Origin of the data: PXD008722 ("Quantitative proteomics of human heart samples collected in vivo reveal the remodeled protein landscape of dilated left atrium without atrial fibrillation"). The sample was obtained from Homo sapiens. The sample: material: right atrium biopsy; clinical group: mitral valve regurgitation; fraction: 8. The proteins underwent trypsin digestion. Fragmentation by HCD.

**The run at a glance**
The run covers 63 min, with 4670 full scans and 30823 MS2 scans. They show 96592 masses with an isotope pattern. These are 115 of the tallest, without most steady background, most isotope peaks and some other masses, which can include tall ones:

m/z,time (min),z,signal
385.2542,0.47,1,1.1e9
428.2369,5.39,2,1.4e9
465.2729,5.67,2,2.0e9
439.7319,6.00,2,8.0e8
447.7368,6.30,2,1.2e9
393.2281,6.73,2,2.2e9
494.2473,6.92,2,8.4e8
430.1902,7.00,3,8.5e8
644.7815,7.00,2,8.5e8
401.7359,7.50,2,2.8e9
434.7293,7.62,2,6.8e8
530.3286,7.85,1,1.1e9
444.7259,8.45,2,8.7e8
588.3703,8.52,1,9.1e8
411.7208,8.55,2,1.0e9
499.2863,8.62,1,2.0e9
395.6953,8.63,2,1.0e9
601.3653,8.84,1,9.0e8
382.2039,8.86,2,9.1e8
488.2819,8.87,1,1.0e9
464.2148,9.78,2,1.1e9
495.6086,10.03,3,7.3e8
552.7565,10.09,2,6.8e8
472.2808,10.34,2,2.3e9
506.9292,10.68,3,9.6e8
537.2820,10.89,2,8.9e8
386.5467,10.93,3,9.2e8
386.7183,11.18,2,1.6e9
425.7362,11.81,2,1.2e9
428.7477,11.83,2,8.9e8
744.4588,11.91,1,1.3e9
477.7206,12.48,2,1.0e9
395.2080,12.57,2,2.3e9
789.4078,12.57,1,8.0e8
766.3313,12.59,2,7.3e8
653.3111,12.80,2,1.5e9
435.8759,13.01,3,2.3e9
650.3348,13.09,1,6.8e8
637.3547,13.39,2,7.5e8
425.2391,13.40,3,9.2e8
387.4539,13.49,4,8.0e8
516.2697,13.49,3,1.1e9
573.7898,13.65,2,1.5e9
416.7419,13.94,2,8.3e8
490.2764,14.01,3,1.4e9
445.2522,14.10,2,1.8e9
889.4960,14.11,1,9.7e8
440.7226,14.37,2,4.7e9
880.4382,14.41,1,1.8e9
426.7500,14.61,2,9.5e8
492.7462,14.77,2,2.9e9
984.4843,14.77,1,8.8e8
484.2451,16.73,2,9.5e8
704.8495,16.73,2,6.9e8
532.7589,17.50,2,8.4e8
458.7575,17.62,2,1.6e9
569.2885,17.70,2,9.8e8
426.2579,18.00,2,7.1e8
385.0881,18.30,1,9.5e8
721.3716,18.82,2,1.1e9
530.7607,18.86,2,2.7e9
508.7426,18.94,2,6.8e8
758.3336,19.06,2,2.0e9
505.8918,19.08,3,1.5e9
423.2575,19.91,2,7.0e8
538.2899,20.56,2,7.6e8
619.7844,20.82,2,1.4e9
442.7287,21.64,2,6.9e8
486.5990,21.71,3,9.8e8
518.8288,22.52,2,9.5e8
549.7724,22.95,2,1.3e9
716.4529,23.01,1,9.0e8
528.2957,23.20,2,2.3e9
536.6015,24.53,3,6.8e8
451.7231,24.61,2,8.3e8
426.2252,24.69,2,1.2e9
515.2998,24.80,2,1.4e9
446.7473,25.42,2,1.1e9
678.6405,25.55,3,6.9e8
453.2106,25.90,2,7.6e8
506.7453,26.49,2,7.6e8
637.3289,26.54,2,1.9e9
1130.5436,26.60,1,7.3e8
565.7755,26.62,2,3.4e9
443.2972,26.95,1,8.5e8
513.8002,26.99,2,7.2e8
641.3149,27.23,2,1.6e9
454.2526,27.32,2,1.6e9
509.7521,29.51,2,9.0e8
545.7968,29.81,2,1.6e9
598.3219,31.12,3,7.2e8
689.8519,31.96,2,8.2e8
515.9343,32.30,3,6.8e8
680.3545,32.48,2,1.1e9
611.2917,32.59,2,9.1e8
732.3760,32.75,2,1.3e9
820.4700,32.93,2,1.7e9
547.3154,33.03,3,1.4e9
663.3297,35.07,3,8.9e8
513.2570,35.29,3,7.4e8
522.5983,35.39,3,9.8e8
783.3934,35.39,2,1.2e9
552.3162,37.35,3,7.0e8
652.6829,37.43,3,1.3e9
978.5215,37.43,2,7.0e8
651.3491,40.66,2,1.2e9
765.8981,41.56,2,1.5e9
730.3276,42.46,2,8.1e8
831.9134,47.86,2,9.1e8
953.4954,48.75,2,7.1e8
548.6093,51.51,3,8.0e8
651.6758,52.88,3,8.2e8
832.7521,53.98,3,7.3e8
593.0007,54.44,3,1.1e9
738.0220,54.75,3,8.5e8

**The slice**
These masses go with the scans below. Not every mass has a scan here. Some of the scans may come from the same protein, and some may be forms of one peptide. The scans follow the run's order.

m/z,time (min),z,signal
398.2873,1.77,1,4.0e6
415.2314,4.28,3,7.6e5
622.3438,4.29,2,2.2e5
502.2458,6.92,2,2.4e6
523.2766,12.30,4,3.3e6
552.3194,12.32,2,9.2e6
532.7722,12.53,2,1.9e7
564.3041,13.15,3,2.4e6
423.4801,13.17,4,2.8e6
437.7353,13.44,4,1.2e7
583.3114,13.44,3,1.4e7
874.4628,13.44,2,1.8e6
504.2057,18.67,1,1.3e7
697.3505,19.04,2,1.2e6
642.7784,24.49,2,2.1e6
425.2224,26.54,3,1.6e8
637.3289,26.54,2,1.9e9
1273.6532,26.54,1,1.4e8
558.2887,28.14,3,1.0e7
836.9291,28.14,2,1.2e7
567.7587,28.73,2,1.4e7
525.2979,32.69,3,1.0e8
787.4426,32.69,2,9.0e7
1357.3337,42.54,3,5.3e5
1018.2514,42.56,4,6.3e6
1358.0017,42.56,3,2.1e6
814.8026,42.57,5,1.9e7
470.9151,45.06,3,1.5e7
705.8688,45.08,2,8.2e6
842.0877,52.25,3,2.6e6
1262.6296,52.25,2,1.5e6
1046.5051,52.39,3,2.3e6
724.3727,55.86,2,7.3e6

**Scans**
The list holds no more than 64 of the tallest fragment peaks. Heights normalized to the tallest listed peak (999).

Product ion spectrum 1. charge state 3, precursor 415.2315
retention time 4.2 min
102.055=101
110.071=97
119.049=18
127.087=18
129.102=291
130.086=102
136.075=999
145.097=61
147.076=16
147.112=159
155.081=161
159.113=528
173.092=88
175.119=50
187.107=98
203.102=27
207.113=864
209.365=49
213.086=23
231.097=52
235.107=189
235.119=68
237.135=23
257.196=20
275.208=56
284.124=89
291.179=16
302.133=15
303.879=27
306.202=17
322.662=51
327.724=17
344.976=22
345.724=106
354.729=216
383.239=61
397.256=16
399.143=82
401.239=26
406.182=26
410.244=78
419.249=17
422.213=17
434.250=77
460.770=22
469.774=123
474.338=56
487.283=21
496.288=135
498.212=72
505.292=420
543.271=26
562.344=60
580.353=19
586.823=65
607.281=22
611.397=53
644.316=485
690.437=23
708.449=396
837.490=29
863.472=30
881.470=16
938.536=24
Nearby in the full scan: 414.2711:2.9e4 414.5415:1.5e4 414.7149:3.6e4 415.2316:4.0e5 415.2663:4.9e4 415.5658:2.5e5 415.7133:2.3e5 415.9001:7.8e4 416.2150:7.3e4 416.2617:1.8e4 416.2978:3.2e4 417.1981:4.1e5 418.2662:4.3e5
Proposed sequence: AYATEPHAKKK [firm]
Source protein: Troponin I, cardiac muscle (TNNI3, P19429)
What each peak is:
y(1)	147.112
y(2)	275.208
y(4)	474.338
y(5)	611.397
y(5)(2+)	306.202
y(6)	708.449
y(6)(2+)	354.729
y(7)	837.490
y(7)(2+)	419.249
y(8)	938.536
y(8)(2+)	469.774
y(9)(2+)	505.292
y(10)(2+)	586.823
b(2)	235.107
y(1)-18	129.102
y(1)-17	130.086
y(2)-18	257.196
y(7)-18(2+)	410.244
y(8)-18(2+)	460.770
y(9)-18(2+)	496.288
a(2)	207.113
AT-28 internal	145.097
AT-18 internal	155.081
AT internal	173.092
TE-28 internal	203.102
TE-18 internal	213.086
TE internal	231.097
PH internal	235.119
ATE-18 internal	284.124
ATE internal	302.133
PHAK internal	434.250
PHAKK internal	562.344
immonium E	102.055
immonium H	110.071
immonium Y	136.075

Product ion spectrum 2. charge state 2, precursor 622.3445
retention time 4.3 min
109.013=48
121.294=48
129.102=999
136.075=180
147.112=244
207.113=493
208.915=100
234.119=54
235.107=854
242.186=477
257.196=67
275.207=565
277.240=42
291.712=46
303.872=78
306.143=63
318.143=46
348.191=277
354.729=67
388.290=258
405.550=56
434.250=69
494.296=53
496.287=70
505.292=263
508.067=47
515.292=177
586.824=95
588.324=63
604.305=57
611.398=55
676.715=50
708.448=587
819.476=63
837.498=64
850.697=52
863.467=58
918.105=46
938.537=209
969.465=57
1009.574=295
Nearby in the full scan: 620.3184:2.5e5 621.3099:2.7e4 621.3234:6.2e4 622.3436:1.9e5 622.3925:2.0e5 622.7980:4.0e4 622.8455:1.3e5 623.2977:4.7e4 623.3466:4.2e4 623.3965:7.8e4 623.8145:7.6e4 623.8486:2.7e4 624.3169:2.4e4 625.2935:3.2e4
Same neutral mass as scan 1, at another charge and at about the same time. The peaks in common include that scan's y(2), y(5), y(6), y(6)(2+), y(7), y(8), y(9)(2+) and y(10)(2+).
Proposed sequence: AYATEPHAKKK [firm]
Source protein: Troponin I, cardiac muscle (TNNI3, P19429)
What each peak is:
y(1)	147.112
y(2)	275.207
y(5)	611.398
y(6)	708.448
y(6)(2+)	354.729
y(7)	837.498
y(8)	938.537
y(9)	1009.574
y(9)(2+)	505.292
y(10)(2+)	586.824
b(2)	235.107
b(3)	306.143
b(9)	969.465
y(1)-18	129.102
y(2)-18	257.196
y(7)-18	819.476
y(9)-18(2+)	496.287
a(2)	207.113
PHAK internal	434.250
immonium Y	136.075

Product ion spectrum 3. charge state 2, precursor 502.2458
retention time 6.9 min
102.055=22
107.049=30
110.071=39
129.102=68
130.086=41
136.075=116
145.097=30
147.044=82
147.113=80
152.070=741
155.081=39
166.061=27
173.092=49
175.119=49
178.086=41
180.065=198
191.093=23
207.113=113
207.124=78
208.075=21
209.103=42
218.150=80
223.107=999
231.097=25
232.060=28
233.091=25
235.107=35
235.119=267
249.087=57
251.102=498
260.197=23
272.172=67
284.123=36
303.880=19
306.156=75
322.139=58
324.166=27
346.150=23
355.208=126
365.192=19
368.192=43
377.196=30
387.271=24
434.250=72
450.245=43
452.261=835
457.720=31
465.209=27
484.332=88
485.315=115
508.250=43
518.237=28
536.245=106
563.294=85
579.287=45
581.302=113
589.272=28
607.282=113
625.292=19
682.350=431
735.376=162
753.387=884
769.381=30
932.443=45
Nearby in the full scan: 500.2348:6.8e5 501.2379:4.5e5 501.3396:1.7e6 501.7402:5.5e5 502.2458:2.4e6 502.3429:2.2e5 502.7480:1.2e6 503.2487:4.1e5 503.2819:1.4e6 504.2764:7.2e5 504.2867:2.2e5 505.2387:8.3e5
Proposed sequence: no reliable match

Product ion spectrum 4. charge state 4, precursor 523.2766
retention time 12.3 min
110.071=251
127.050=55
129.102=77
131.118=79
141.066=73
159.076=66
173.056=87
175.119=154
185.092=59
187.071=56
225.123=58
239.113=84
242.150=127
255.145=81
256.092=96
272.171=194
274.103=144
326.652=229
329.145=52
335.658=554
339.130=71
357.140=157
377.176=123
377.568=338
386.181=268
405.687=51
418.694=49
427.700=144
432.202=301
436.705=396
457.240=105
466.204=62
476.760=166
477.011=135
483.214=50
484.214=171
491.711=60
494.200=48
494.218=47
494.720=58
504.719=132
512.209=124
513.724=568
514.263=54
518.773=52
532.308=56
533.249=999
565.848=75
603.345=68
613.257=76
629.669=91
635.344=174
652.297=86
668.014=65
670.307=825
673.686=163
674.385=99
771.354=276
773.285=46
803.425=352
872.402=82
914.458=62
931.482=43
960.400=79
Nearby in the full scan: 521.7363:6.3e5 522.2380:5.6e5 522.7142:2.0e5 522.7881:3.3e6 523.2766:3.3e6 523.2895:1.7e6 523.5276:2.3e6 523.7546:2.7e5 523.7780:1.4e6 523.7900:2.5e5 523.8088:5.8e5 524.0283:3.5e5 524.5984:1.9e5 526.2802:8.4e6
Proposed sequence: ADGSSDAAREPRPAPAPIRR [tentative]
Source protein: Troponin I, cardiac muscle (TNNI3, P19429), if the peptide is right
What each peak is:
y(1)	175.119
y(10)(2+)	565.848
y(10)(3+)	377.568
y(18)(3+)	635.344
y(18)(4+)	476.760
y(19)(3+)	673.686
b(2)	187.071
b(10)	960.400
a(2)	159.076
precursor-18(4+)	518.773
y(18)(4+) isotope	477.011
Probable co-eluting peptide: IQEAASQGLK, 2+, precursor 522.79. Ions: b(2) 242.150, y(5) 532.308, y(6) 603.345, y(7) 674.385, y(8) 803.425, y(9) 931.482

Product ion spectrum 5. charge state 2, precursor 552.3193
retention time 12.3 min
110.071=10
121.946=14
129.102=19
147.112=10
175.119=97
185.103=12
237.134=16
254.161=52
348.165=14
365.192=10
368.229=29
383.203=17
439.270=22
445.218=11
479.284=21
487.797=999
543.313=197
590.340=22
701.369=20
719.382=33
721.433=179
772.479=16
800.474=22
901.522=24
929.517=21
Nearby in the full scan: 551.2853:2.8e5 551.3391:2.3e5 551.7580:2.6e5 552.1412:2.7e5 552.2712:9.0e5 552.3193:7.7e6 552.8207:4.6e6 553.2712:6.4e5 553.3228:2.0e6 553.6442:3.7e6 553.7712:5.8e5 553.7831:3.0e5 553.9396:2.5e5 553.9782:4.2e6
Proposed sequence: EPRPAPAPIR [firm]
Source protein: Troponin I, cardiac muscle (TNNI3, P19429)
What each peak is:
y(1)	175.119
y(7)	721.433
y(8)(2+)	439.270
y(9)(2+)	487.797
b(3)	383.203
b(7)	719.382
b(9)	929.517
y(3)-17	368.229
y(9)-17(2+)	479.284
b(3)-18	365.192
b(7)-18	701.369
a(9)	901.522
precursor-18(2+)	543.313
PR internal	254.161
PRPAPA internal	590.340

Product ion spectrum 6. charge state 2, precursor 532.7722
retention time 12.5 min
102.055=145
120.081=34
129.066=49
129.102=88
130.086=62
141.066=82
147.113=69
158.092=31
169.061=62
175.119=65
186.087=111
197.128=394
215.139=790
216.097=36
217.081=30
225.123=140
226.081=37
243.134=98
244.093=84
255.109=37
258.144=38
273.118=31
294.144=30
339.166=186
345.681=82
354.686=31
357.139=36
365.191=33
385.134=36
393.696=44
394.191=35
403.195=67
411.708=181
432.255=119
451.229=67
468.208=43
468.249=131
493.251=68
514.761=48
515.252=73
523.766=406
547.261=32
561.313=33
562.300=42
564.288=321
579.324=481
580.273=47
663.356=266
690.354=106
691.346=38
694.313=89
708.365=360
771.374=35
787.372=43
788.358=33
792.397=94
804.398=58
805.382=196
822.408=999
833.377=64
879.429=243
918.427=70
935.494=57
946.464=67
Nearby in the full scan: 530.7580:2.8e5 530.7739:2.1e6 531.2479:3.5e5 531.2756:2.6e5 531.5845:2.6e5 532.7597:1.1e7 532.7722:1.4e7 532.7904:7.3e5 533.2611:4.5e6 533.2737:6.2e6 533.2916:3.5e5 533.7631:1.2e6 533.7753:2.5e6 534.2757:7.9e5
Proposed sequence: ELNEFREK [firm]
Source protein: Prefoldin subunit 2 (PFDN2, Q9UHV9)
What each peak is:
y(1)	147.113
y(3)	432.255
y(4)	579.324
y(5)	708.365
y(5)(2+)	354.686
y(6)	822.408
y(6)(2+)	411.708
y(7)	935.494
y(7)(2+)	468.249
b(2)	243.134
b(7)	918.427
y(1)-18	129.102
y(1)-17	130.086
y(2)-18	258.144
y(4)-18	561.313
y(4)-17	562.300
y(5)-18	690.354
y(5)-18(2+)	345.681
y(6)-18	804.398
y(6)-17	805.382
y(6)-17(2+)	403.195
b(2)-18	225.123
b(3)-18	339.166
b(4)-18	468.208
b(6)-18	771.374
a(1)	102.055
a(2)	215.139
precursor-18(2+)	523.766
NE-28 internal	216.097
NE-18 internal	226.081
NE internal	244.093
NEFR internal	547.261
immonium F	120.081

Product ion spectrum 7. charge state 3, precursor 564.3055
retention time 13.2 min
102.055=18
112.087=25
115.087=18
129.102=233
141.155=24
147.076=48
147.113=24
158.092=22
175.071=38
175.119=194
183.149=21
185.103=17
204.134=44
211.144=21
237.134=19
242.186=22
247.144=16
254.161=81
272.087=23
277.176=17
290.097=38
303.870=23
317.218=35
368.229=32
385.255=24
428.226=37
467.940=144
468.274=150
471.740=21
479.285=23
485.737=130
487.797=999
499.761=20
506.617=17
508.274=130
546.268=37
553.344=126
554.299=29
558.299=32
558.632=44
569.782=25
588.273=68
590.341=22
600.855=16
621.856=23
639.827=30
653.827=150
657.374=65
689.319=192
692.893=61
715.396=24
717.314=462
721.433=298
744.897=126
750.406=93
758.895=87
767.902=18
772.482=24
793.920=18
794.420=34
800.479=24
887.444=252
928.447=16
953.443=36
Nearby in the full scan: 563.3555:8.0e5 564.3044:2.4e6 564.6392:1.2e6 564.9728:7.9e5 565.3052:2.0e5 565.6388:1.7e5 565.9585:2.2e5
Compared with scan 5, the neutral mass is about 587.27 Da heavier. The peaks in common include scan 5's y(1), y(7) and y(9)(2+).
Proposed sequence: SSDAAREPRPAPAPIR [firm]
Source protein: Troponin I, cardiac muscle (TNNI3, P19429)
What each peak is:
y(1)	175.119
y(3)	385.255
y(5)	553.344
y(5)(2+)	277.176
y(7)	721.433
y(9)(2+)	487.797
y(13)(3+)	467.940
b(2)	175.071
b(3)	290.097
b(6)	588.273
b(7)	717.314
b(9)(2+)	485.737
b(11)(2+)	569.782
b(13)(2+)	653.827
b(15)(2+)	758.895
y(1)-17	158.092
y(3)-17	368.229
y(9)-17(2+)	479.285
y(11)-17(2+)	621.856
y(12)-17(2+)	657.374
y(13)-17(2+)	692.893
y(14)-17(2+)	750.406
y(15)-17(2+)	793.920
b(3)-18	272.087
b(9)-17	953.443
a(2)	147.076
a(7)	689.319
precursor-18(3+)	558.299
precursor-17(3+)	558.632
PI-28 internal	183.149
PI internal	211.144
PR internal	254.161
AARE internal	428.226
PRPAPA internal	590.341
immonium E	102.055
immonium R-17	112.087
y(13)(3+) isotope	468.274
y(15)-17(2+) isotope	794.420

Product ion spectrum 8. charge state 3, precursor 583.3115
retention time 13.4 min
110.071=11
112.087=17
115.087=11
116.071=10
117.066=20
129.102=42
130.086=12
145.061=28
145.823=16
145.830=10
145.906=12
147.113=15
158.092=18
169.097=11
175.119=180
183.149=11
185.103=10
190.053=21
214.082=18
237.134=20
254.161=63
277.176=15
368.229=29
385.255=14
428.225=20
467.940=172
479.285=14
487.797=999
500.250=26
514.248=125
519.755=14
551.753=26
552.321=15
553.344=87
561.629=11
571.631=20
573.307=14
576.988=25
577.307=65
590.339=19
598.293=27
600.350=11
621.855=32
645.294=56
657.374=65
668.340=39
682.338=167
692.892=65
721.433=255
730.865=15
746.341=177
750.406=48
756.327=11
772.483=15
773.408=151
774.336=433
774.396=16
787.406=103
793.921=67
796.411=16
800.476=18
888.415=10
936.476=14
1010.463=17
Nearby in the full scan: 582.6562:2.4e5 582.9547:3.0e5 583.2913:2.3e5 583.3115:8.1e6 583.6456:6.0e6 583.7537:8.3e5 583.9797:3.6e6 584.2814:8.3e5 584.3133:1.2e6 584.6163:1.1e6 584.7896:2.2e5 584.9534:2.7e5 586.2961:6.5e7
Compared with scan 7, this peptide measures about 57.02 Da heavier. Recurring here: scan 7's y(1), y(3), y(5), y(5)(2+), y(7) and y(9)(2+). Moved by the same mass, divided by the ion's charge: scan 7's b(6) to 645.294 (b(7) here), b(7) to 774.336 (b(8) here), b(9)(2+) to 514.248 (b(10)(2+) here), b(11)(2+) to 598.293 (b(12)(2+) here), b(13)(2+) to 682.338 (b(14)(2+) here).
Proposed sequence: GSSDAAREPRPAPAPIR [firm]
Source protein: Troponin I, cardiac muscle (TNNI3, P19429)
What each peak is:
y(1)	175.119
y(3)	385.255
y(5)	553.344
y(5)(2+)	277.176
y(7)	721.433
y(9)(2+)	487.797
y(10)(2+)	552.321
b(2)	145.061
b(7)	645.294
b(8)	774.336
b(10)(2+)	514.248
b(12)(2+)	598.293
b(14)(2+)	682.338
b(15)(2+)	730.865
b(16)(2+)	787.406
y(1)-17	158.092
y(3)-17	368.229
y(9)-17(2+)	479.285
y(11)-17(2+)	621.855
y(12)-17(2+)	657.374
y(13)-17(2+)	692.892
y(14)-17(2+)	750.406
y(15)-17(2+)	793.921
b(3)-18	214.082
b(8)-18	756.327
b(10)-17	1010.463
a(2)	117.066
a(8)	746.341
precursor-18(3+)	577.307
PA internal	169.097
PR internal	254.161
AARE internal	428.225
PRPAPA internal	590.339
immonium R-17	112.087

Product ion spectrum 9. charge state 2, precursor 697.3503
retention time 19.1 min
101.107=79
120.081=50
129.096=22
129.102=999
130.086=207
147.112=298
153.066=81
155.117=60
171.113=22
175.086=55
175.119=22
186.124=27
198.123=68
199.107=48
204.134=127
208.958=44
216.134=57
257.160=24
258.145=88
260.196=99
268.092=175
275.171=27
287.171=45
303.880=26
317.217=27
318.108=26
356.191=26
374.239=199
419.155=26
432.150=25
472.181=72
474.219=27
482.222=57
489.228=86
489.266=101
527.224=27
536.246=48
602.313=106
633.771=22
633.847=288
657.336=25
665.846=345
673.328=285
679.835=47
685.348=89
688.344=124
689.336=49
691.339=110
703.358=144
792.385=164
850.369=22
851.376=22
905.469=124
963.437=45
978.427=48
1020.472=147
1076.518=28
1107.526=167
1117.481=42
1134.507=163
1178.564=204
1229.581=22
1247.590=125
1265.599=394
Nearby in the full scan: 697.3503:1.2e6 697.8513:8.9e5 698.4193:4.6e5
Proposed sequence: KSASDLTW[+15.9949]DNLK [good]
Source protein: Serotransferrin (TF, P02787)
What each peak is:
y(1)	147.112
y(2)	260.196
y(3)	374.239
y(4)	489.266
y(5)	691.339
y(6)	792.385
y(7)	905.469
y(9)	1107.526
y(10)	1178.564
y(11)	1265.599
b(2)	216.134
b(3)	287.171
b(5)	489.228
b(6)	602.313
b(7)	703.358
b(10)	1134.507
b(11)	1247.590
y(1)-18	129.102
y(1)-17	130.086
y(5)-18	673.328
b(2)-18	198.123
b(2)-17	199.107
b(4)-18	356.191
b(7)-18	685.348
b(10)-17	1117.481
b(11)-18	1229.581
a(1)	101.107
precursor-18(2+)	688.344
W[+15.9949]D internal	318.108
TW[+15.9949]D internal	419.155
W[+15.9949]DN internal	432.150

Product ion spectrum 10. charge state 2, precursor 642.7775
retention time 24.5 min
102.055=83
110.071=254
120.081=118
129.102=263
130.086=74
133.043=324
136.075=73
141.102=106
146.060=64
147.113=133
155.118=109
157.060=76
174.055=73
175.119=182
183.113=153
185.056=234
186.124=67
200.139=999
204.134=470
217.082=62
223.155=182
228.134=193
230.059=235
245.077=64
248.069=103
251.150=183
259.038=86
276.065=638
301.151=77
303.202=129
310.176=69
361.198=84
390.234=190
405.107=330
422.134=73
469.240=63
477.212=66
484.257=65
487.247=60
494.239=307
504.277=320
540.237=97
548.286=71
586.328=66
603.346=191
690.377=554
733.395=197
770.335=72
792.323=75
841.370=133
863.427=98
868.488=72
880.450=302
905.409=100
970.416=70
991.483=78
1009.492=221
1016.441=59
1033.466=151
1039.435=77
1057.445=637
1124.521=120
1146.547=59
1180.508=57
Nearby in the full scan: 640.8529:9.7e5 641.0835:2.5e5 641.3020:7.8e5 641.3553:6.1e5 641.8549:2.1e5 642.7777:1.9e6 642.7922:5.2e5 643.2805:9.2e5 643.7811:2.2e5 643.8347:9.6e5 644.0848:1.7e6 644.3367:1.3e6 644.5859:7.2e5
Proposed sequence: C[+57.0215]DEW[+3.9949]SVNSVGK [good]
Source protein: Serotransferrin (TF, P02787)
What each peak is:
y(1)	147.113
y(2)	204.134
y(3)	303.202
y(4)	390.234
y(5)	504.277
y(6)	603.346
y(7)	690.377
y(8)	880.450
y(9)	1009.492
y(10)	1124.521
b(2)	276.065
b(3)	405.107
y(1)-18	129.102
y(1)-17	130.086
y(2)-18	186.124
y(5)-17	487.247
y(8)-17	863.427
y(9)-18	991.483
a(1)	133.043
a(2)	248.069
DE-28 internal	217.082
DE internal	245.077
SVN internal	301.151
immonium E	102.055

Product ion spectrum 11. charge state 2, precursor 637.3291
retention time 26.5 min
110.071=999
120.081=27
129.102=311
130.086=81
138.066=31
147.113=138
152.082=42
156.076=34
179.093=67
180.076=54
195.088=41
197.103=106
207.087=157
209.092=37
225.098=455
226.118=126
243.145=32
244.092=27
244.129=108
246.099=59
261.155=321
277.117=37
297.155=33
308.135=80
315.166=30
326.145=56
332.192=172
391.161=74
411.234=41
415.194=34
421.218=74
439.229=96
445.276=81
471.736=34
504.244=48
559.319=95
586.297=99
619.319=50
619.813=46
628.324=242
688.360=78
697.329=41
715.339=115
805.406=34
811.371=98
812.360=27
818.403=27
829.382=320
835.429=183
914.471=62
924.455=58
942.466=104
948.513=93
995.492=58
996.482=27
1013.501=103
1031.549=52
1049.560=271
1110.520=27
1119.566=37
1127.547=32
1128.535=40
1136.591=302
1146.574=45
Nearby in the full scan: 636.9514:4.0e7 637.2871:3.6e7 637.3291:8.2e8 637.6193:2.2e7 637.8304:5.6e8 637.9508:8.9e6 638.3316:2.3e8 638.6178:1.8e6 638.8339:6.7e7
Proposed sequence: HSTIFENLANK [firm]
Source protein: Serotransferrin (TF, P02787)
What each peak is:
y(1)	147.113
y(2)	261.155
y(3)	332.192
y(4)	445.276
y(5)	559.319
y(6)	688.360
y(7)	835.429
y(8)	948.513
y(9)	1049.560
y(10)	1136.591
b(2)	225.098
b(3)	326.145
b(4)	439.229
b(5)	586.297
b(6)	715.339
b(7)	829.382
b(7)(2+)	415.194
b(8)	942.466
b(8)(2+)	471.736
b(9)	1013.501
b(10)	1127.547
y(1)-18	129.102
y(1)-17	130.086
y(2)-18	243.145
y(2)-17	244.129
y(3)-17	315.166
y(7)-17	818.403
y(9)-18	1031.549
y(10)-17	1119.566
b(2)-18	207.087
b(3)-18	308.135
b(4)-18	421.218
b(6)-18	697.329
b(7)-18	811.371
b(7)-17	812.360
b(8)-18	924.455
b(9)-18	995.492
b(9)-17	996.482
b(10)-17	1110.520
a(2)	197.103
a(4)	411.234
a(8)	914.471
precursor-18(2+)	628.324
EN internal	244.092
FE internal	277.117
FEN internal	391.161
IFEN internal	504.244
immonium H	110.071
immonium F	120.081

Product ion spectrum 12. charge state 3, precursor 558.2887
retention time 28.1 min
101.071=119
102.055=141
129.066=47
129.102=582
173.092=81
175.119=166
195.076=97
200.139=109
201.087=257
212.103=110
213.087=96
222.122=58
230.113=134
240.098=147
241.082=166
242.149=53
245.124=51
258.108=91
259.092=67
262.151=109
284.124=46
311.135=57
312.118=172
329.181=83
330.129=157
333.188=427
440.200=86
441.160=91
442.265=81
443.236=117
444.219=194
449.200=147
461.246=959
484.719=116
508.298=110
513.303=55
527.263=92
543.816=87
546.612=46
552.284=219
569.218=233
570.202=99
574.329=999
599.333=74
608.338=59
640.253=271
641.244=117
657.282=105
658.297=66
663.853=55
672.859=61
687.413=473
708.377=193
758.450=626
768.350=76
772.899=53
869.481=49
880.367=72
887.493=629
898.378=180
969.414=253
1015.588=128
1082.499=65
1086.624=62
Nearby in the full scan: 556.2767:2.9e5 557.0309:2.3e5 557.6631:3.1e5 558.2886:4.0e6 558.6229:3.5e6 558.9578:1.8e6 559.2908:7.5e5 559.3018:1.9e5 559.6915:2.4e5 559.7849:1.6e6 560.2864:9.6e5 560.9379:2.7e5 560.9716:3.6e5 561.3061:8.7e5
Proposed sequence: QEAEEAKEALLQASR [firm]
Source protein: Moesin (MSN, P26038)
What each peak is:
y(1)	175.119
y(2)	262.151
y(3)	333.188
y(4)	461.246
y(5)	574.329
y(6)	687.413
y(7)	758.450
y(8)	887.493
y(9)	1015.588
y(9)(2+)	508.298
y(10)	1086.624
y(10)(2+)	543.816
y(11)(2+)	608.338
y(12)(2+)	672.859
y(13)(2+)	708.377
y(14)(2+)	772.899
b(2)	258.108
y(2)-17	245.124
y(4)-18	443.236
y(4)-17	444.219
y(4)-18(2+)	222.122
y(8)-18	869.481
y(11)-18(2+)	599.333
y(12)-18(2+)	663.853
b(2)-18	240.098
b(2)-17	241.082
b(3)-18	311.135
b(3)-17	312.118
b(4)-17	441.160
b(5)-18	569.218
b(5)-17	570.202
b(6)-18	640.253
b(6)-17	641.244
b(7)-18	768.350
b(8)-17	898.378
b(8)-18(2+)	449.200
b(9)-17	969.414
b(9)-18(2+)	484.719
b(10)-17	1082.499
a(1)	101.071
a(2)	230.113
precursor-18(3+)	552.284
EA-28 internal	173.092
AK internal	200.139
EA internal	201.087
LQ internal	242.149
EE internal	259.092
EAK internal	329.181
EAE internal	330.129
KEAL internal	442.265
immonium E	102.055

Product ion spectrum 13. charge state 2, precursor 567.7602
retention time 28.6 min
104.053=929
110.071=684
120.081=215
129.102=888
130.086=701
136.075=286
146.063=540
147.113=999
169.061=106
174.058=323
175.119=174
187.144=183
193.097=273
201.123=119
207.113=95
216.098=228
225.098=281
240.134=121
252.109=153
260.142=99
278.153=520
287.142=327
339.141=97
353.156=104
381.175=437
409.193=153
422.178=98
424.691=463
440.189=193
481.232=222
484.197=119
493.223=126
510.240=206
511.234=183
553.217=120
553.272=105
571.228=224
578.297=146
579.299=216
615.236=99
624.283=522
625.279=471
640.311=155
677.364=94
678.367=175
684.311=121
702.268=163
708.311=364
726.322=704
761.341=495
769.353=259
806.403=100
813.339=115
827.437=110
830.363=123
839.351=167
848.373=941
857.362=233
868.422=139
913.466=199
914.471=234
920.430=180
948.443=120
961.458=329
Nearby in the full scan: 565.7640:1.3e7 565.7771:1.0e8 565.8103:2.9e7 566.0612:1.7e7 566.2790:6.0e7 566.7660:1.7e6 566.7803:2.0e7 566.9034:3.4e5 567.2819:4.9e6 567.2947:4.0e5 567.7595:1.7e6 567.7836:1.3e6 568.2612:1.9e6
Proposed sequence: [+42.0106]-MLSHNTMMK [firm]
Source protein: Myozenin-2 (MYOZ2, Q9NPC6)
What each peak is:
y(1)	147.113
y(2)	278.153
y(3)	409.193
y(4)	510.240
y(5)	624.283
y(6)	761.341
y(6)(2+)	381.175
y(7)	848.373
y(7)(2+)	424.691
y(8)	961.458
y(8)(2+)	481.232
b(1)	174.058
b(2)	287.142
b(4)	511.234
b(5)	625.279
b(6)	726.322
b(7)	857.362
y(1)-18	129.102
y(1)-17	130.086
y(2)-18	260.142
y(7)-18	830.363
b(4)-18	493.223
b(6)-18	708.311
b(7)-18	839.351
a(1)	146.063
LS internal	201.123
NT internal	216.098
SH internal	225.098
HN internal	252.109
SHN internal	339.141
HNT internal	353.156
SHNT internal	440.189
HNTM internal	484.197
immonium M	104.053
immonium H	110.071

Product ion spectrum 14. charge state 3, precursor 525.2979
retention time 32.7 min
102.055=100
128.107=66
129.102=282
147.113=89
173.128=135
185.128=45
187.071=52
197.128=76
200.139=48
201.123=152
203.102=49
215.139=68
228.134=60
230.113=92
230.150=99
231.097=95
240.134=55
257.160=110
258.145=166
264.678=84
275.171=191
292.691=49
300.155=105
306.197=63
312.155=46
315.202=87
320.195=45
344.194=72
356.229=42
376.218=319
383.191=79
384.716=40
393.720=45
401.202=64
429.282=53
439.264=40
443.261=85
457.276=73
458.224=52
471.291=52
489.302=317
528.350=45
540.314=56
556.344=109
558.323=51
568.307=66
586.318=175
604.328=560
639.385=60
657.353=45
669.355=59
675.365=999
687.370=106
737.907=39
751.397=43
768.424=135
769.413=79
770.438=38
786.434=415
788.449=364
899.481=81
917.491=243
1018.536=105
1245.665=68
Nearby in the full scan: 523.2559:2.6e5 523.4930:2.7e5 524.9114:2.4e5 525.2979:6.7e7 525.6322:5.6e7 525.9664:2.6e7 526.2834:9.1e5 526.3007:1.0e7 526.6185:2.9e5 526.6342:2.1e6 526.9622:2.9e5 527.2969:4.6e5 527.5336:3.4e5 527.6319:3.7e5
Proposed sequence: VTKNITEIADLTQK [firm]
Source protein: Troponin I, cardiac muscle (TNNI3, P19429)
What each peak is:
y(1)	147.113
y(2)	275.171
y(3)	376.218
y(4)	489.302
y(5)	604.328
y(6)	675.365
y(7)	788.449
y(8)	917.491
y(9)	1018.536
y(11)	1245.665
y(13)(2+)	737.907
b(2)	201.123
b(4)	443.261
b(5)	556.344
b(7)	786.434
b(7)(2+)	393.720
y(1)-18	129.102
y(2)-18	257.160
y(2)-17	258.145
y(4)-18	471.291
y(5)-18	586.318
y(6)-18	657.353
y(7)-18	770.438
y(8)-18	899.481
b(6)-18	639.385
b(6)-18(2+)	320.195
b(7)-18	768.424
b(7)-17	769.413
b(7)-18(2+)	384.716
a(2)	173.128
a(5)	528.350
IA internal	185.128
AD internal	187.071
IT-18 internal	197.128
NI-28 internal	200.139
TE-28 internal	203.102
IT internal	215.139
NI internal	228.134
TQ internal	230.113
TK internal	230.150
TE internal	231.097
IAD internal	300.155
TKN internal	344.194
KNI internal	356.229
ADLT internal	401.202
TKNI internal	457.276
NITE internal	458.224
immonium E	102.055

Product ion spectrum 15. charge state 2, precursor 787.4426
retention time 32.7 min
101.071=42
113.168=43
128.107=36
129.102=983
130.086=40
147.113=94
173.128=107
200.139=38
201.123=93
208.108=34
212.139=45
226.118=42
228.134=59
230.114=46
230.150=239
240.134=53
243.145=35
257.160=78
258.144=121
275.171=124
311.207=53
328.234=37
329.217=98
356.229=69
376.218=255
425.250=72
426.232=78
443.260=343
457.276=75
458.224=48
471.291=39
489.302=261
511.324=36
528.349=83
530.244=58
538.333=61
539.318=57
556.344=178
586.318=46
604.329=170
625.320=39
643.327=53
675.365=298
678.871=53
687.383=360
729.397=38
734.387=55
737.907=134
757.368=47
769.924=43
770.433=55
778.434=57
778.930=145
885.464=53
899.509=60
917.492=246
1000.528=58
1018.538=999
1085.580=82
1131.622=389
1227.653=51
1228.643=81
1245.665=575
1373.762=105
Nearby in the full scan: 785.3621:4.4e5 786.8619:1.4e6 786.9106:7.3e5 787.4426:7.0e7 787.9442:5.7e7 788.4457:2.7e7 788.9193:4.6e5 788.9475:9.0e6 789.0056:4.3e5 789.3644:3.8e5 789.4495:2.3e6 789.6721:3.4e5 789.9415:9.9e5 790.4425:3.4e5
Same neutral mass as scan 14, at another charge and at about the same time. The peaks in common include that scan's y(3), y(4), y(5), y(6), y(8), y(9), y(11) and y(13)(2+).
Proposed sequence: VTKNITEIADLTQK [firm]
Source protein: Troponin I, cardiac muscle (TNNI3, P19429)
What each peak is:
y(1)	147.113
y(2)	275.171
y(3)	376.218
y(4)	489.302
y(5)	604.329
y(6)	675.365
y(8)	917.492
y(9)	1018.538
y(10)	1131.622
y(11)	1245.665
y(12)	1373.762
y(12)(2+)	687.383
y(13)(2+)	737.907
b(2)	201.123
b(3)	329.217
b(4)	443.260
b(5)	556.344
b(8)	899.509
b(10)	1085.580
y(1)-18	129.102
y(1)-17	130.086
y(2)-18	257.160
y(2)-17	258.144
y(4)-18	471.291
y(5)-18	586.318
y(7)-18	770.433
y(9)-18	1000.528
y(11)-18	1227.653
y(11)-17	1228.643
y(12)-17(2+)	678.871
y(13)-17(2+)	729.397
b(3)-18	311.207
b(4)-18	425.250
b(4)-17	426.232
b(5)-18	538.333
b(5)-17	539.318
a(2)	173.128
a(5)	528.349
precursor-18(2+)	778.434
precursor-17(2+)	778.930
NI-28 internal	200.139
TK-18 internal	212.139
NI internal	228.134
TQ internal	230.114
TK internal	230.150
KN internal	243.145
KNI internal	356.229
TKNI internal	457.276
NITE internal	458.224
immonium Q	101.071

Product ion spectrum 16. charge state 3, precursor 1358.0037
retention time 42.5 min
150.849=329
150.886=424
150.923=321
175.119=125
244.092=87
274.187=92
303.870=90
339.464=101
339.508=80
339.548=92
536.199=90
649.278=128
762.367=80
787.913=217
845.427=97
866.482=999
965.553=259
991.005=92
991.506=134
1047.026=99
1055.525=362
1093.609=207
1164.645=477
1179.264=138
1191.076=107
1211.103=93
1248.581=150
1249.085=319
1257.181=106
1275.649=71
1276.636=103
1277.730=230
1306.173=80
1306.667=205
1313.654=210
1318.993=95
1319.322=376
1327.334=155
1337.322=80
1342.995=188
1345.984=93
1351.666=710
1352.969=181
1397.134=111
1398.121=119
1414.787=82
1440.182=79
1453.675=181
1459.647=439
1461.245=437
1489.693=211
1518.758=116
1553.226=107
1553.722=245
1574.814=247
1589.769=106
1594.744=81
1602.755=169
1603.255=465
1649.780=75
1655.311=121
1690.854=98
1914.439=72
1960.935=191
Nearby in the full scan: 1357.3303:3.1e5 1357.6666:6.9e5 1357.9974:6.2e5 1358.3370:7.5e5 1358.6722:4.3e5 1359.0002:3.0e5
Proposed sequence: DQYELLC[+57.0215]LDNTRKPVDEYKDC[+57.0215]HLAQVPSHTVVAR with an M+2 precursor [good]
Source protein: Serotransferrin (TF, P02787)
What each peak is:
y(1)	175.119
y(8)	866.482
y(9)	965.553
y(10)	1093.609
y(11)	1164.645
y(12)	1277.730
y(13)	1414.787
y(14)	1574.814
y(14)(2+)	787.913
y(15)(2+)	845.427
y(17)(2+)	991.005
y(18)(2+)	1055.525
y(21)(2+)	1211.103
y(33)(3+)	1318.993
b(2)	244.092
b(4)	536.199
b(5)	649.278
b(6)	762.367
b(13)	1649.780
b(16)	1960.935
b(19)(2+)	1191.076
b(20)(2+)	1248.581
b(22)(2+)	1397.134
b(23)(2+)	1453.675
b(25)(2+)	1553.226
b(26)(2+)	1602.755
precursor-17(3+)	1351.666
y(17)(2+) isotope	991.506
b(20)(2+) isotope	1249.085
y(33)(3+) isotope	1319.322
b(25)(2+) isotope	1553.722
b(26)(2+) isotope	1603.255

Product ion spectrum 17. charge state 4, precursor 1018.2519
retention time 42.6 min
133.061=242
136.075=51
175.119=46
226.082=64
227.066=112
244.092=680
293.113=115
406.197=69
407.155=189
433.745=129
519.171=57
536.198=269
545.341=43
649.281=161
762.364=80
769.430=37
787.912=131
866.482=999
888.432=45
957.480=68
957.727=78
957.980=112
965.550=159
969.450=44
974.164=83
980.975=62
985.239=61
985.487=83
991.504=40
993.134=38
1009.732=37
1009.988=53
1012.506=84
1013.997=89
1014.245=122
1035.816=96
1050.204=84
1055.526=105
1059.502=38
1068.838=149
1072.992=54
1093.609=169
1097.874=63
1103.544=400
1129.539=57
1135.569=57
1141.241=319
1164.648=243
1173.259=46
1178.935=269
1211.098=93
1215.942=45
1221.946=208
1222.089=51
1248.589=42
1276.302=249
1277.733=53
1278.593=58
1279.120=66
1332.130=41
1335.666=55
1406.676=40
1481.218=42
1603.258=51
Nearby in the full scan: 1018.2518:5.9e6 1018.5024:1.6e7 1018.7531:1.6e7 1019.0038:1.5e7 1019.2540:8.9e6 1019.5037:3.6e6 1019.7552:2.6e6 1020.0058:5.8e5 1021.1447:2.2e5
Proposed sequence: DQYELLC[+57.0215]LDNTRKPVDEYKDC[+57.0215]HLAQVPSHTVVAR [firm]
Source protein: Serotransferrin (TF, P02787)
What each peak is:
y(1)	175.119
y(5)	545.341
y(7)	769.430
y(8)	866.482
y(8)(2+)	433.745
y(9)	965.550
y(10)	1093.609
y(11)	1164.648
y(12)	1277.733
y(14)(2+)	787.912
y(18)(2+)	1055.526
y(21)(2+)	1211.098
y(25)(3+)	974.164
y(26)(3+)	1012.506
y(27)(3+)	1050.204
y(28)(3+)	1103.544
y(29)(3+)	1141.241
y(30)(3+)	1178.935
y(31)(3+)	1221.946
y(32)(3+)	1276.302
y(32)(4+)	957.480
b(2)	244.092
b(3)	407.155
b(4)	536.198
b(5)	649.281
b(6)	762.364
b(16)(2+)	980.975
b(20)(2+)	1248.589
b(23)(3+)	969.450
b(24)(3+)	993.134
b(25)(3+)	1035.816
b(26)(3+)	1068.838
b(2)-18	226.082
b(2)-17	227.066
b(4)-17	519.171
precursor-17(4+)	1013.997
YE internal	293.113
YEL internal	406.197
immonium Y	136.075
y(32)(4+) isotope	957.727
y(32)(4+) 2nd isotope	957.980
precursor-17(4+) isotope	1014.245

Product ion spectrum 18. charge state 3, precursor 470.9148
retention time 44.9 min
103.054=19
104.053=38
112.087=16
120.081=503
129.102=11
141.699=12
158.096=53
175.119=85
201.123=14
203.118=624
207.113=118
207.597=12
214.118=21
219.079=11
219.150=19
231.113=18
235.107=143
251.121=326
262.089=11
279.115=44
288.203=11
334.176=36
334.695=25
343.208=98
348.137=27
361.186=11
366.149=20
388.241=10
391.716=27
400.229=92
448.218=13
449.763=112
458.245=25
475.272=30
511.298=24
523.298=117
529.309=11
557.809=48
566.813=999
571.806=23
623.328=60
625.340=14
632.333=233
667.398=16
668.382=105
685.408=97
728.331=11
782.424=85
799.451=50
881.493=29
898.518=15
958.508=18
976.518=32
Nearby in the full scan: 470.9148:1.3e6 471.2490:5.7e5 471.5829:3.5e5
Proposed sequence: FMSFVNPLSGRR [firm]
Source protein: Myozenin-2 (MYOZ2, Q9NPC6)
What each peak is:
y(1)	175.119
y(3)	388.241
y(4)	475.272
y(6)	685.408
y(6)(2+)	343.208
y(7)	799.451
y(7)(2+)	400.229
y(8)	898.518
y(8)(2+)	449.763
y(9)(2+)	523.298
y(10)(2+)	566.813
y(11)(2+)	632.333
b(2)	279.115
b(3)	366.149
y(4)-17	458.245
y(6)-18	667.398
y(6)-17	668.382
y(6)-17(2+)	334.695
y(7)-17	782.424
y(7)-17(2+)	391.716
y(8)-17	881.493
y(10)-18(2+)	557.809
y(11)-18(2+)	623.328
b(3)-18	348.137
a(2)	251.121
LS internal	201.123
SF-28 internal	207.113
VN internal	214.118
MS internal	219.079
SF internal	235.107
SFV internal	334.176
FVN internal	361.186
SFVN internal	448.218
PLSGR internal	511.298
immonium M	104.053
immonium R-17	112.087
immonium F	120.081

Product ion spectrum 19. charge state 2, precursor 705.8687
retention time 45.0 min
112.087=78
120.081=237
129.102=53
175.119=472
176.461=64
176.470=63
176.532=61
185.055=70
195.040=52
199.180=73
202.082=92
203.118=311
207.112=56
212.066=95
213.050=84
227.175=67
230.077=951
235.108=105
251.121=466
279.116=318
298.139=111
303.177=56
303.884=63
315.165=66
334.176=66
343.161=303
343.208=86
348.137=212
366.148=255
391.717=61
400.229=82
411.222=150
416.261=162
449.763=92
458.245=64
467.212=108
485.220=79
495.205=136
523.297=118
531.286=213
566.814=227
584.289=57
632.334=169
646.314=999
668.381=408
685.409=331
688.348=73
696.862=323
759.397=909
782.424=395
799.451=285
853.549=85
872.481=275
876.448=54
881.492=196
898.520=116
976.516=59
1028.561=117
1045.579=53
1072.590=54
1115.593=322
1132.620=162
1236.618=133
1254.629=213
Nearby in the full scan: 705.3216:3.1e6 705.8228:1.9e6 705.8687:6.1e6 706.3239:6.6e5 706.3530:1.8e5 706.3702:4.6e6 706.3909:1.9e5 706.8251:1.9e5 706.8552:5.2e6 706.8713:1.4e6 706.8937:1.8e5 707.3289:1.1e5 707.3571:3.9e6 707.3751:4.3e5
The same neutral mass as scan 18, in a different charge state and at about the same time. Shared peaks include scan 18's y(6)(2+), y(7), y(7)(2+), y(8), y(8)(2+), y(9)(2+), y(10)(2+) and y(11)(2+).
Proposed sequence: FMSFVNPLSGRR [firm]
Source protein: Myozenin-2 (MYOZ2, Q9NPC6)
What each peak is:
y(1)	175.119
y(6)	685.409
y(6)(2+)	343.208
y(7)	799.451
y(7)(2+)	400.229
y(8)	898.520
y(8)(2+)	449.763
y(9)	1045.579
y(9)(2+)	523.297
y(10)	1132.620
y(10)(2+)	566.814
y(11)(2+)	632.334
b(2)	279.116
b(3)	366.148
b(11)	1236.618
y(4)-17	458.245
y(6)-17	668.381
y(7)-17	782.424
y(7)-17(2+)	391.717
y(8)-17	881.492
y(9)-17	1028.561
y(10)-17	1115.593
b(3)-18	348.137
b(4)-18	495.205
a(2)	251.121
precursor-18(2+)	696.862
SF-28 internal	207.112
SF internal	235.108
SFV internal	334.176
immonium R-17	112.087
immonium F	120.081

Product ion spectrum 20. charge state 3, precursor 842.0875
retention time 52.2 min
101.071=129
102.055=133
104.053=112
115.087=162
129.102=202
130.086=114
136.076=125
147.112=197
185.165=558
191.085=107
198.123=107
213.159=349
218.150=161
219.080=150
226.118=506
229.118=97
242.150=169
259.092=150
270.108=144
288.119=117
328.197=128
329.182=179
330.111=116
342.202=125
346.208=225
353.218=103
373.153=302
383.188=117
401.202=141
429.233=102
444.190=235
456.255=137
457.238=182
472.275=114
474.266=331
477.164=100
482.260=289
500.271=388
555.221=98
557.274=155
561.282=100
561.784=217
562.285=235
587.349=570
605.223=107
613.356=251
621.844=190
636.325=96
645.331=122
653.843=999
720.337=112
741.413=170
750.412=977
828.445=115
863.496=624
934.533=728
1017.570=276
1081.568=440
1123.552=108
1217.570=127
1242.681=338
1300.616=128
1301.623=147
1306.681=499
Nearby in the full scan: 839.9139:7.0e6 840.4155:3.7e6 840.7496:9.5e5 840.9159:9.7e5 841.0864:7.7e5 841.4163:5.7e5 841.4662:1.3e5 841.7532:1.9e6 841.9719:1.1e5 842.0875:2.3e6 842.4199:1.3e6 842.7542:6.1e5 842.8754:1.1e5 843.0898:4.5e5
Proposed sequence: LVESAIQSMEEPQM[+15.9949]ALYLQQAK with an M+1 precursor [firm]
Source protein: Tripartite motif-containing protein 54 (TRIM54, Q9BYV2)
What each peak is:
y(1)	147.112
y(2)	218.150
y(3)	346.208
y(4)	474.266
y(5)	587.349
y(6)	750.412
y(7)	863.496
y(8)	934.533
y(9)	1081.568
y(11)	1306.681
y(11)(2+)	653.843
b(2)	213.159
b(3)	342.202
b(4)	429.233
b(5)	500.271
b(6)	613.356
b(7)	741.413
b(8)	828.445
b(11)	1217.570
y(1)-18	129.102
y(1)-17	130.086
y(3)-18	328.197
y(3)-17	329.182
y(4)-18	456.255
y(4)-17	457.238
y(9)-64	1017.570
y(11)-64	1242.681
y(11)-64(2+)	621.844
y(11)-17(2+)	645.331
b(5)-18	482.260
a(2)	185.165
a(5)	472.275
SM-28 internal	191.085
PQ-28 internal	198.123
SM internal	219.080
PQ internal	226.118
VE internal	229.118
IQ internal	242.150
EE internal	259.092
ESA-18 internal	270.108
ESA internal	288.119
PQM[+15.9949] internal	373.153
ESAI internal	401.202
PQM[+15.9949]A internal	444.190
SMEE internal	477.164
PQM[+15.9949]AL internal	557.274
PQM[+15.9949]ALY internal	720.337
immonium Q	101.071
immonium E	102.055
immonium M	104.053
immonium Y	136.076

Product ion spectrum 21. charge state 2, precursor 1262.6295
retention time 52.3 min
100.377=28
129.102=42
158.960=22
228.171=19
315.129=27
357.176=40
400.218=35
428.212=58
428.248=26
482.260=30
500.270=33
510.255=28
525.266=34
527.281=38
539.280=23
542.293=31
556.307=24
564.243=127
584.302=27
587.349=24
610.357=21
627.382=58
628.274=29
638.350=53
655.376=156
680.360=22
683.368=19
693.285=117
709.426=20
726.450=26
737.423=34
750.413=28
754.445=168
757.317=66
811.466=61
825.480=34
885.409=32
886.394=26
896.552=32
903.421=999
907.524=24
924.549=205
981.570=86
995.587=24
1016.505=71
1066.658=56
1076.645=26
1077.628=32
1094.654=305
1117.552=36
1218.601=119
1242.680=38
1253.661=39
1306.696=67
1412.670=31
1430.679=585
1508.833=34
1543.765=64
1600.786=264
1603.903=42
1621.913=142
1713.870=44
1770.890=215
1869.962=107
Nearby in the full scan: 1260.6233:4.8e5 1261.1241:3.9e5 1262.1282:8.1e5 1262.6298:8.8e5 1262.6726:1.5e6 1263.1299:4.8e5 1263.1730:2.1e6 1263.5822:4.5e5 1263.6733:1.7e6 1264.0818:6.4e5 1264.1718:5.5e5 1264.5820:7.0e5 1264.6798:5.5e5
Proposed sequence: LVESAIQSMEEPQM[+15.9949]ALYLQQAK with an M+1 precursor [tentative]
Source protein: Tripartite motif-containing protein 54 (TRIM54, Q9BYV2), if the peptide is right
What each peak is:
y(5)	587.349
y(6)	750.413
y(11)	1306.696
b(5)	500.270
y(1)-18	129.102
y(11)-64	1242.680
b(5)-18	482.260

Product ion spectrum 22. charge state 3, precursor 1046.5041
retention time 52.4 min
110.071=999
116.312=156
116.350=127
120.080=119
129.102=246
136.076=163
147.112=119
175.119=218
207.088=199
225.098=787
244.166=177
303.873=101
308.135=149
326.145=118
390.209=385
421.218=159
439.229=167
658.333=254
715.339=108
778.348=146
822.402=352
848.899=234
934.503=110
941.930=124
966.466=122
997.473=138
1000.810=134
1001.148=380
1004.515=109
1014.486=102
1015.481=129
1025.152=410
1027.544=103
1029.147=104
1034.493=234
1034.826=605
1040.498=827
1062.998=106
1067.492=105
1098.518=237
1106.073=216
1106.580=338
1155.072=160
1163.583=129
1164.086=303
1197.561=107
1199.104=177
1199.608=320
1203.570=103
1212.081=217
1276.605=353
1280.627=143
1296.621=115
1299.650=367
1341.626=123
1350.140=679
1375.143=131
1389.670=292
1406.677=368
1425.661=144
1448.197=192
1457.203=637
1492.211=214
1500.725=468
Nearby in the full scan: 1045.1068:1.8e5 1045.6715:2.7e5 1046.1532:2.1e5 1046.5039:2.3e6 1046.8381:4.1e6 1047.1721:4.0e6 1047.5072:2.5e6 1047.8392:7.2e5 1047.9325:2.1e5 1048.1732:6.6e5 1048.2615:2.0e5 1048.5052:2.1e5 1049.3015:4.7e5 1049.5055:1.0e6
Relative to scan 11, the neutral mass is about 1863.85 Da heavier. Recurring here: scan 11's b(2), b(3), b(4) and b(6).
Proposed sequence: HSTIFENLANKADRDQ[+0.9840]YELLC[+57.0215]LDNTR [firm]
Source protein: Serotransferrin (TF, P02787)
What each peak is:
y(1)	175.119
y(3)	390.209
y(6)	778.348
y(8)	1004.515
y(10)	1296.621
y(11)	1425.661
y(13)(2+)	848.899
y(15)(2+)	941.930
y(17)(2+)	1062.998
y(18)(2+)	1098.518
y(20)(2+)	1212.081
y(21)(2+)	1276.605
y(22)(2+)	1350.140
y(23)(2+)	1406.677
y(24)(2+)	1457.203
y(25)(2+)	1500.725
y(25)(3+)	1000.810
b(2)	225.098
b(3)	326.145
b(4)	439.229
b(6)	715.339
b(18)(2+)	1067.492
y(16)-17(2+)	997.473
y(20)-17(2+)	1203.570
y(22)-17(2+)	1341.626
y(24)-18(2+)	1448.197
y(25)-17(2+)	1492.211
b(2)-18	207.088
b(3)-18	308.135
b(4)-18	421.218
precursor-18(3+)	1040.498
immonium H	110.071
immonium F	120.080
immonium Y	136.076
y(25)(3+) isotope	1001.148

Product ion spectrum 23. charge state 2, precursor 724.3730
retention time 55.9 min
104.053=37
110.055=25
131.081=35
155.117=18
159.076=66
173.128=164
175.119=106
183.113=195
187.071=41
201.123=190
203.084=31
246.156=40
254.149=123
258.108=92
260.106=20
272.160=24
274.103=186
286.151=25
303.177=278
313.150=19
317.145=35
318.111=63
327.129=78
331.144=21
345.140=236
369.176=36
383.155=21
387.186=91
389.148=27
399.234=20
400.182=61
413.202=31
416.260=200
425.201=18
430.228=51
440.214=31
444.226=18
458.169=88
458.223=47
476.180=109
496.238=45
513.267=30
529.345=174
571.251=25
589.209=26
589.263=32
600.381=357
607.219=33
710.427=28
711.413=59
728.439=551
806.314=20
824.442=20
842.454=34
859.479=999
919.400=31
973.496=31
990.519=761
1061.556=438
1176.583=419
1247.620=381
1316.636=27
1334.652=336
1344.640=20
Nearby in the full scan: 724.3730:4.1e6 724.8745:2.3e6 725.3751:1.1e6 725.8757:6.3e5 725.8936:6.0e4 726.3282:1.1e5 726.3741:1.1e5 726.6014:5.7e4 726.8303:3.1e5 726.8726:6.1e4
Proposed sequence: ISADAMMQALLGAR [firm]
Source protein: Troponin I, cardiac muscle (TNNI3, P19429)
What each peak is:
y(1)	175.119
y(2)	246.156
y(3)	303.177
y(4)	416.260
y(5)	529.345
y(6)	600.381
y(7)	728.439
y(8)	859.479
y(9)	990.519
y(10)	1061.556
y(11)	1176.583
y(12)	1247.620
y(13)	1334.652
b(2)	201.123
b(3)	272.160
b(4)	387.186
b(5)	458.223
b(6)	589.263
b(9)	919.400
y(3)-17	286.151
y(4)-17	399.234
y(7)-17	711.413
y(8)-17	842.454
y(9)-17	973.496
y(13)-18	1316.636
b(2)-18	183.113
b(3)-18	254.149
b(4)-18	369.176
b(5)-18	440.214
b(6)-18	571.251
a(2)	173.128
a(5)	430.228
SA-28 internal	131.081
SA internal	159.076
AD internal	187.071
AM internal	203.084
ADA internal	258.108
MQ internal	260.106
SAD internal	274.103
DAM internal	318.111
MQA internal	331.144
SADA internal	345.140
ADAM internal	389.148
MQAL internal	444.226
immonium M	104.053

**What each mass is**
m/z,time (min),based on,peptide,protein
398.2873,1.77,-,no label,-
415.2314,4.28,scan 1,AYATEPHAKKK,TNNI3
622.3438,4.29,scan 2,AYATEPHAKKK,TNNI3
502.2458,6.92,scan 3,no label,-
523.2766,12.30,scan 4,ADGSSDAAREPRPAPAPIRR (uncertain),"TNNI3, if the peptide is right"
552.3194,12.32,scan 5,EPRPAPAPIR,TNNI3
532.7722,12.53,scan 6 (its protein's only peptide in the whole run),ELNEFREK,PFDN2 (rests on one peptide)
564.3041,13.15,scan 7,SSDAAREPRPAPAPIR,TNNI3
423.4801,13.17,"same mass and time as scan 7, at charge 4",SSDAAREPRPAPAPIR,TNNI3
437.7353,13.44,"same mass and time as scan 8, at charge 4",GSSDAAREPRPAPAPIR,TNNI3
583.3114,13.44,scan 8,GSSDAAREPRPAPAPIR,TNNI3
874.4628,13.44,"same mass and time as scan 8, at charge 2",GSSDAAREPRPAPAPIR,TNNI3
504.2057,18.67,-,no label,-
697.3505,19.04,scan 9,KSASDLTW[+15.9949]DNLK,TF
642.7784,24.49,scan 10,C[+57.0215]DEW[+3.9949]SVNSVGK,TF
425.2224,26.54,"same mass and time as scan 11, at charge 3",HSTIFENLANK,TF
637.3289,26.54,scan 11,HSTIFENLANK,TF
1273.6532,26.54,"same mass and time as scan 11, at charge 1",HSTIFENLANK,TF
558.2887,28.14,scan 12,QEAEEAKEALLQASR,MSN
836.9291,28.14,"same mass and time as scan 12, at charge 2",QEAEEAKEALLQASR,MSN
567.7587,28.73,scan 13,[+42.0106]-MLSHNTMMK,MYOZ2
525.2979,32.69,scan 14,VTKNITEIADLTQK,TNNI3
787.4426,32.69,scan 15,VTKNITEIADLTQK,TNNI3
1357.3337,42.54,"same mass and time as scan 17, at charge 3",DQYELLC[+57.0215]LDNTRKPVDEYKDC[+57.0215]HLAQVPSHTVVAR,TF
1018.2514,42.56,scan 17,DQYELLC[+57.0215]LDNTRKPVDEYKDC[+57.0215]HLAQVPSHTVVAR,TF
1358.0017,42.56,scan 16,DQYELLC[+57.0215]LDNTRKPVDEYKDC[+57.0215]HLAQVPSHTVVAR with an M+2 precursor,TF
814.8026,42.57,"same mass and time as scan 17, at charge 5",DQYELLC[+57.0215]LDNTRKPVDEYKDC[+57.0215]HLAQVPSHTVVAR,TF
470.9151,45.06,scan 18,FMSFVNPLSGRR,MYOZ2
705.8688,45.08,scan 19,FMSFVNPLSGRR,MYOZ2
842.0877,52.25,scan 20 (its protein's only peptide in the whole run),LVESAIQSMEEPQM[+15.9949]ALYLQQAK with an M+1 precursor,TRIM54 (rests on one peptide)
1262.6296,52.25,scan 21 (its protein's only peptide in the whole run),LVESAIQSMEEPQM[+15.9949]ALYLQQAK with an M+1 precursor (uncertain),"TRIM54, if the peptide is right (rests on one peptide)"
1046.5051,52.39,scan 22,HSTIFENLANKADRDQ[+0.9840]YELLC[+57.0215]LDNTR,TF
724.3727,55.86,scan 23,ISADAMMQALLGAR,TNNI3

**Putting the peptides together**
- Scans 1, 2, 5, 7, 8, 14, 15 and 23: 6 peptides of Troponin I, cardiac muscle (TNNI3, P19429). These scans cover residues 4-20, 28-38, 118-131 and 149-162 of its 210 residues. Scan 4 may belong here too.
- Scans 9, 10, 11, 16, 17 and 22: 5 peptides of Serotransferrin (TF, P02787). These scans cover residues 226-273, 374-384 and 453-464 of its 698 residues.
- Scans 13, 18 and 19: 2 peptides of Myozenin-2 (MYOZ2, Q9NPC6). These scans cover residues 1-9 and 219-230 of its 264 residues.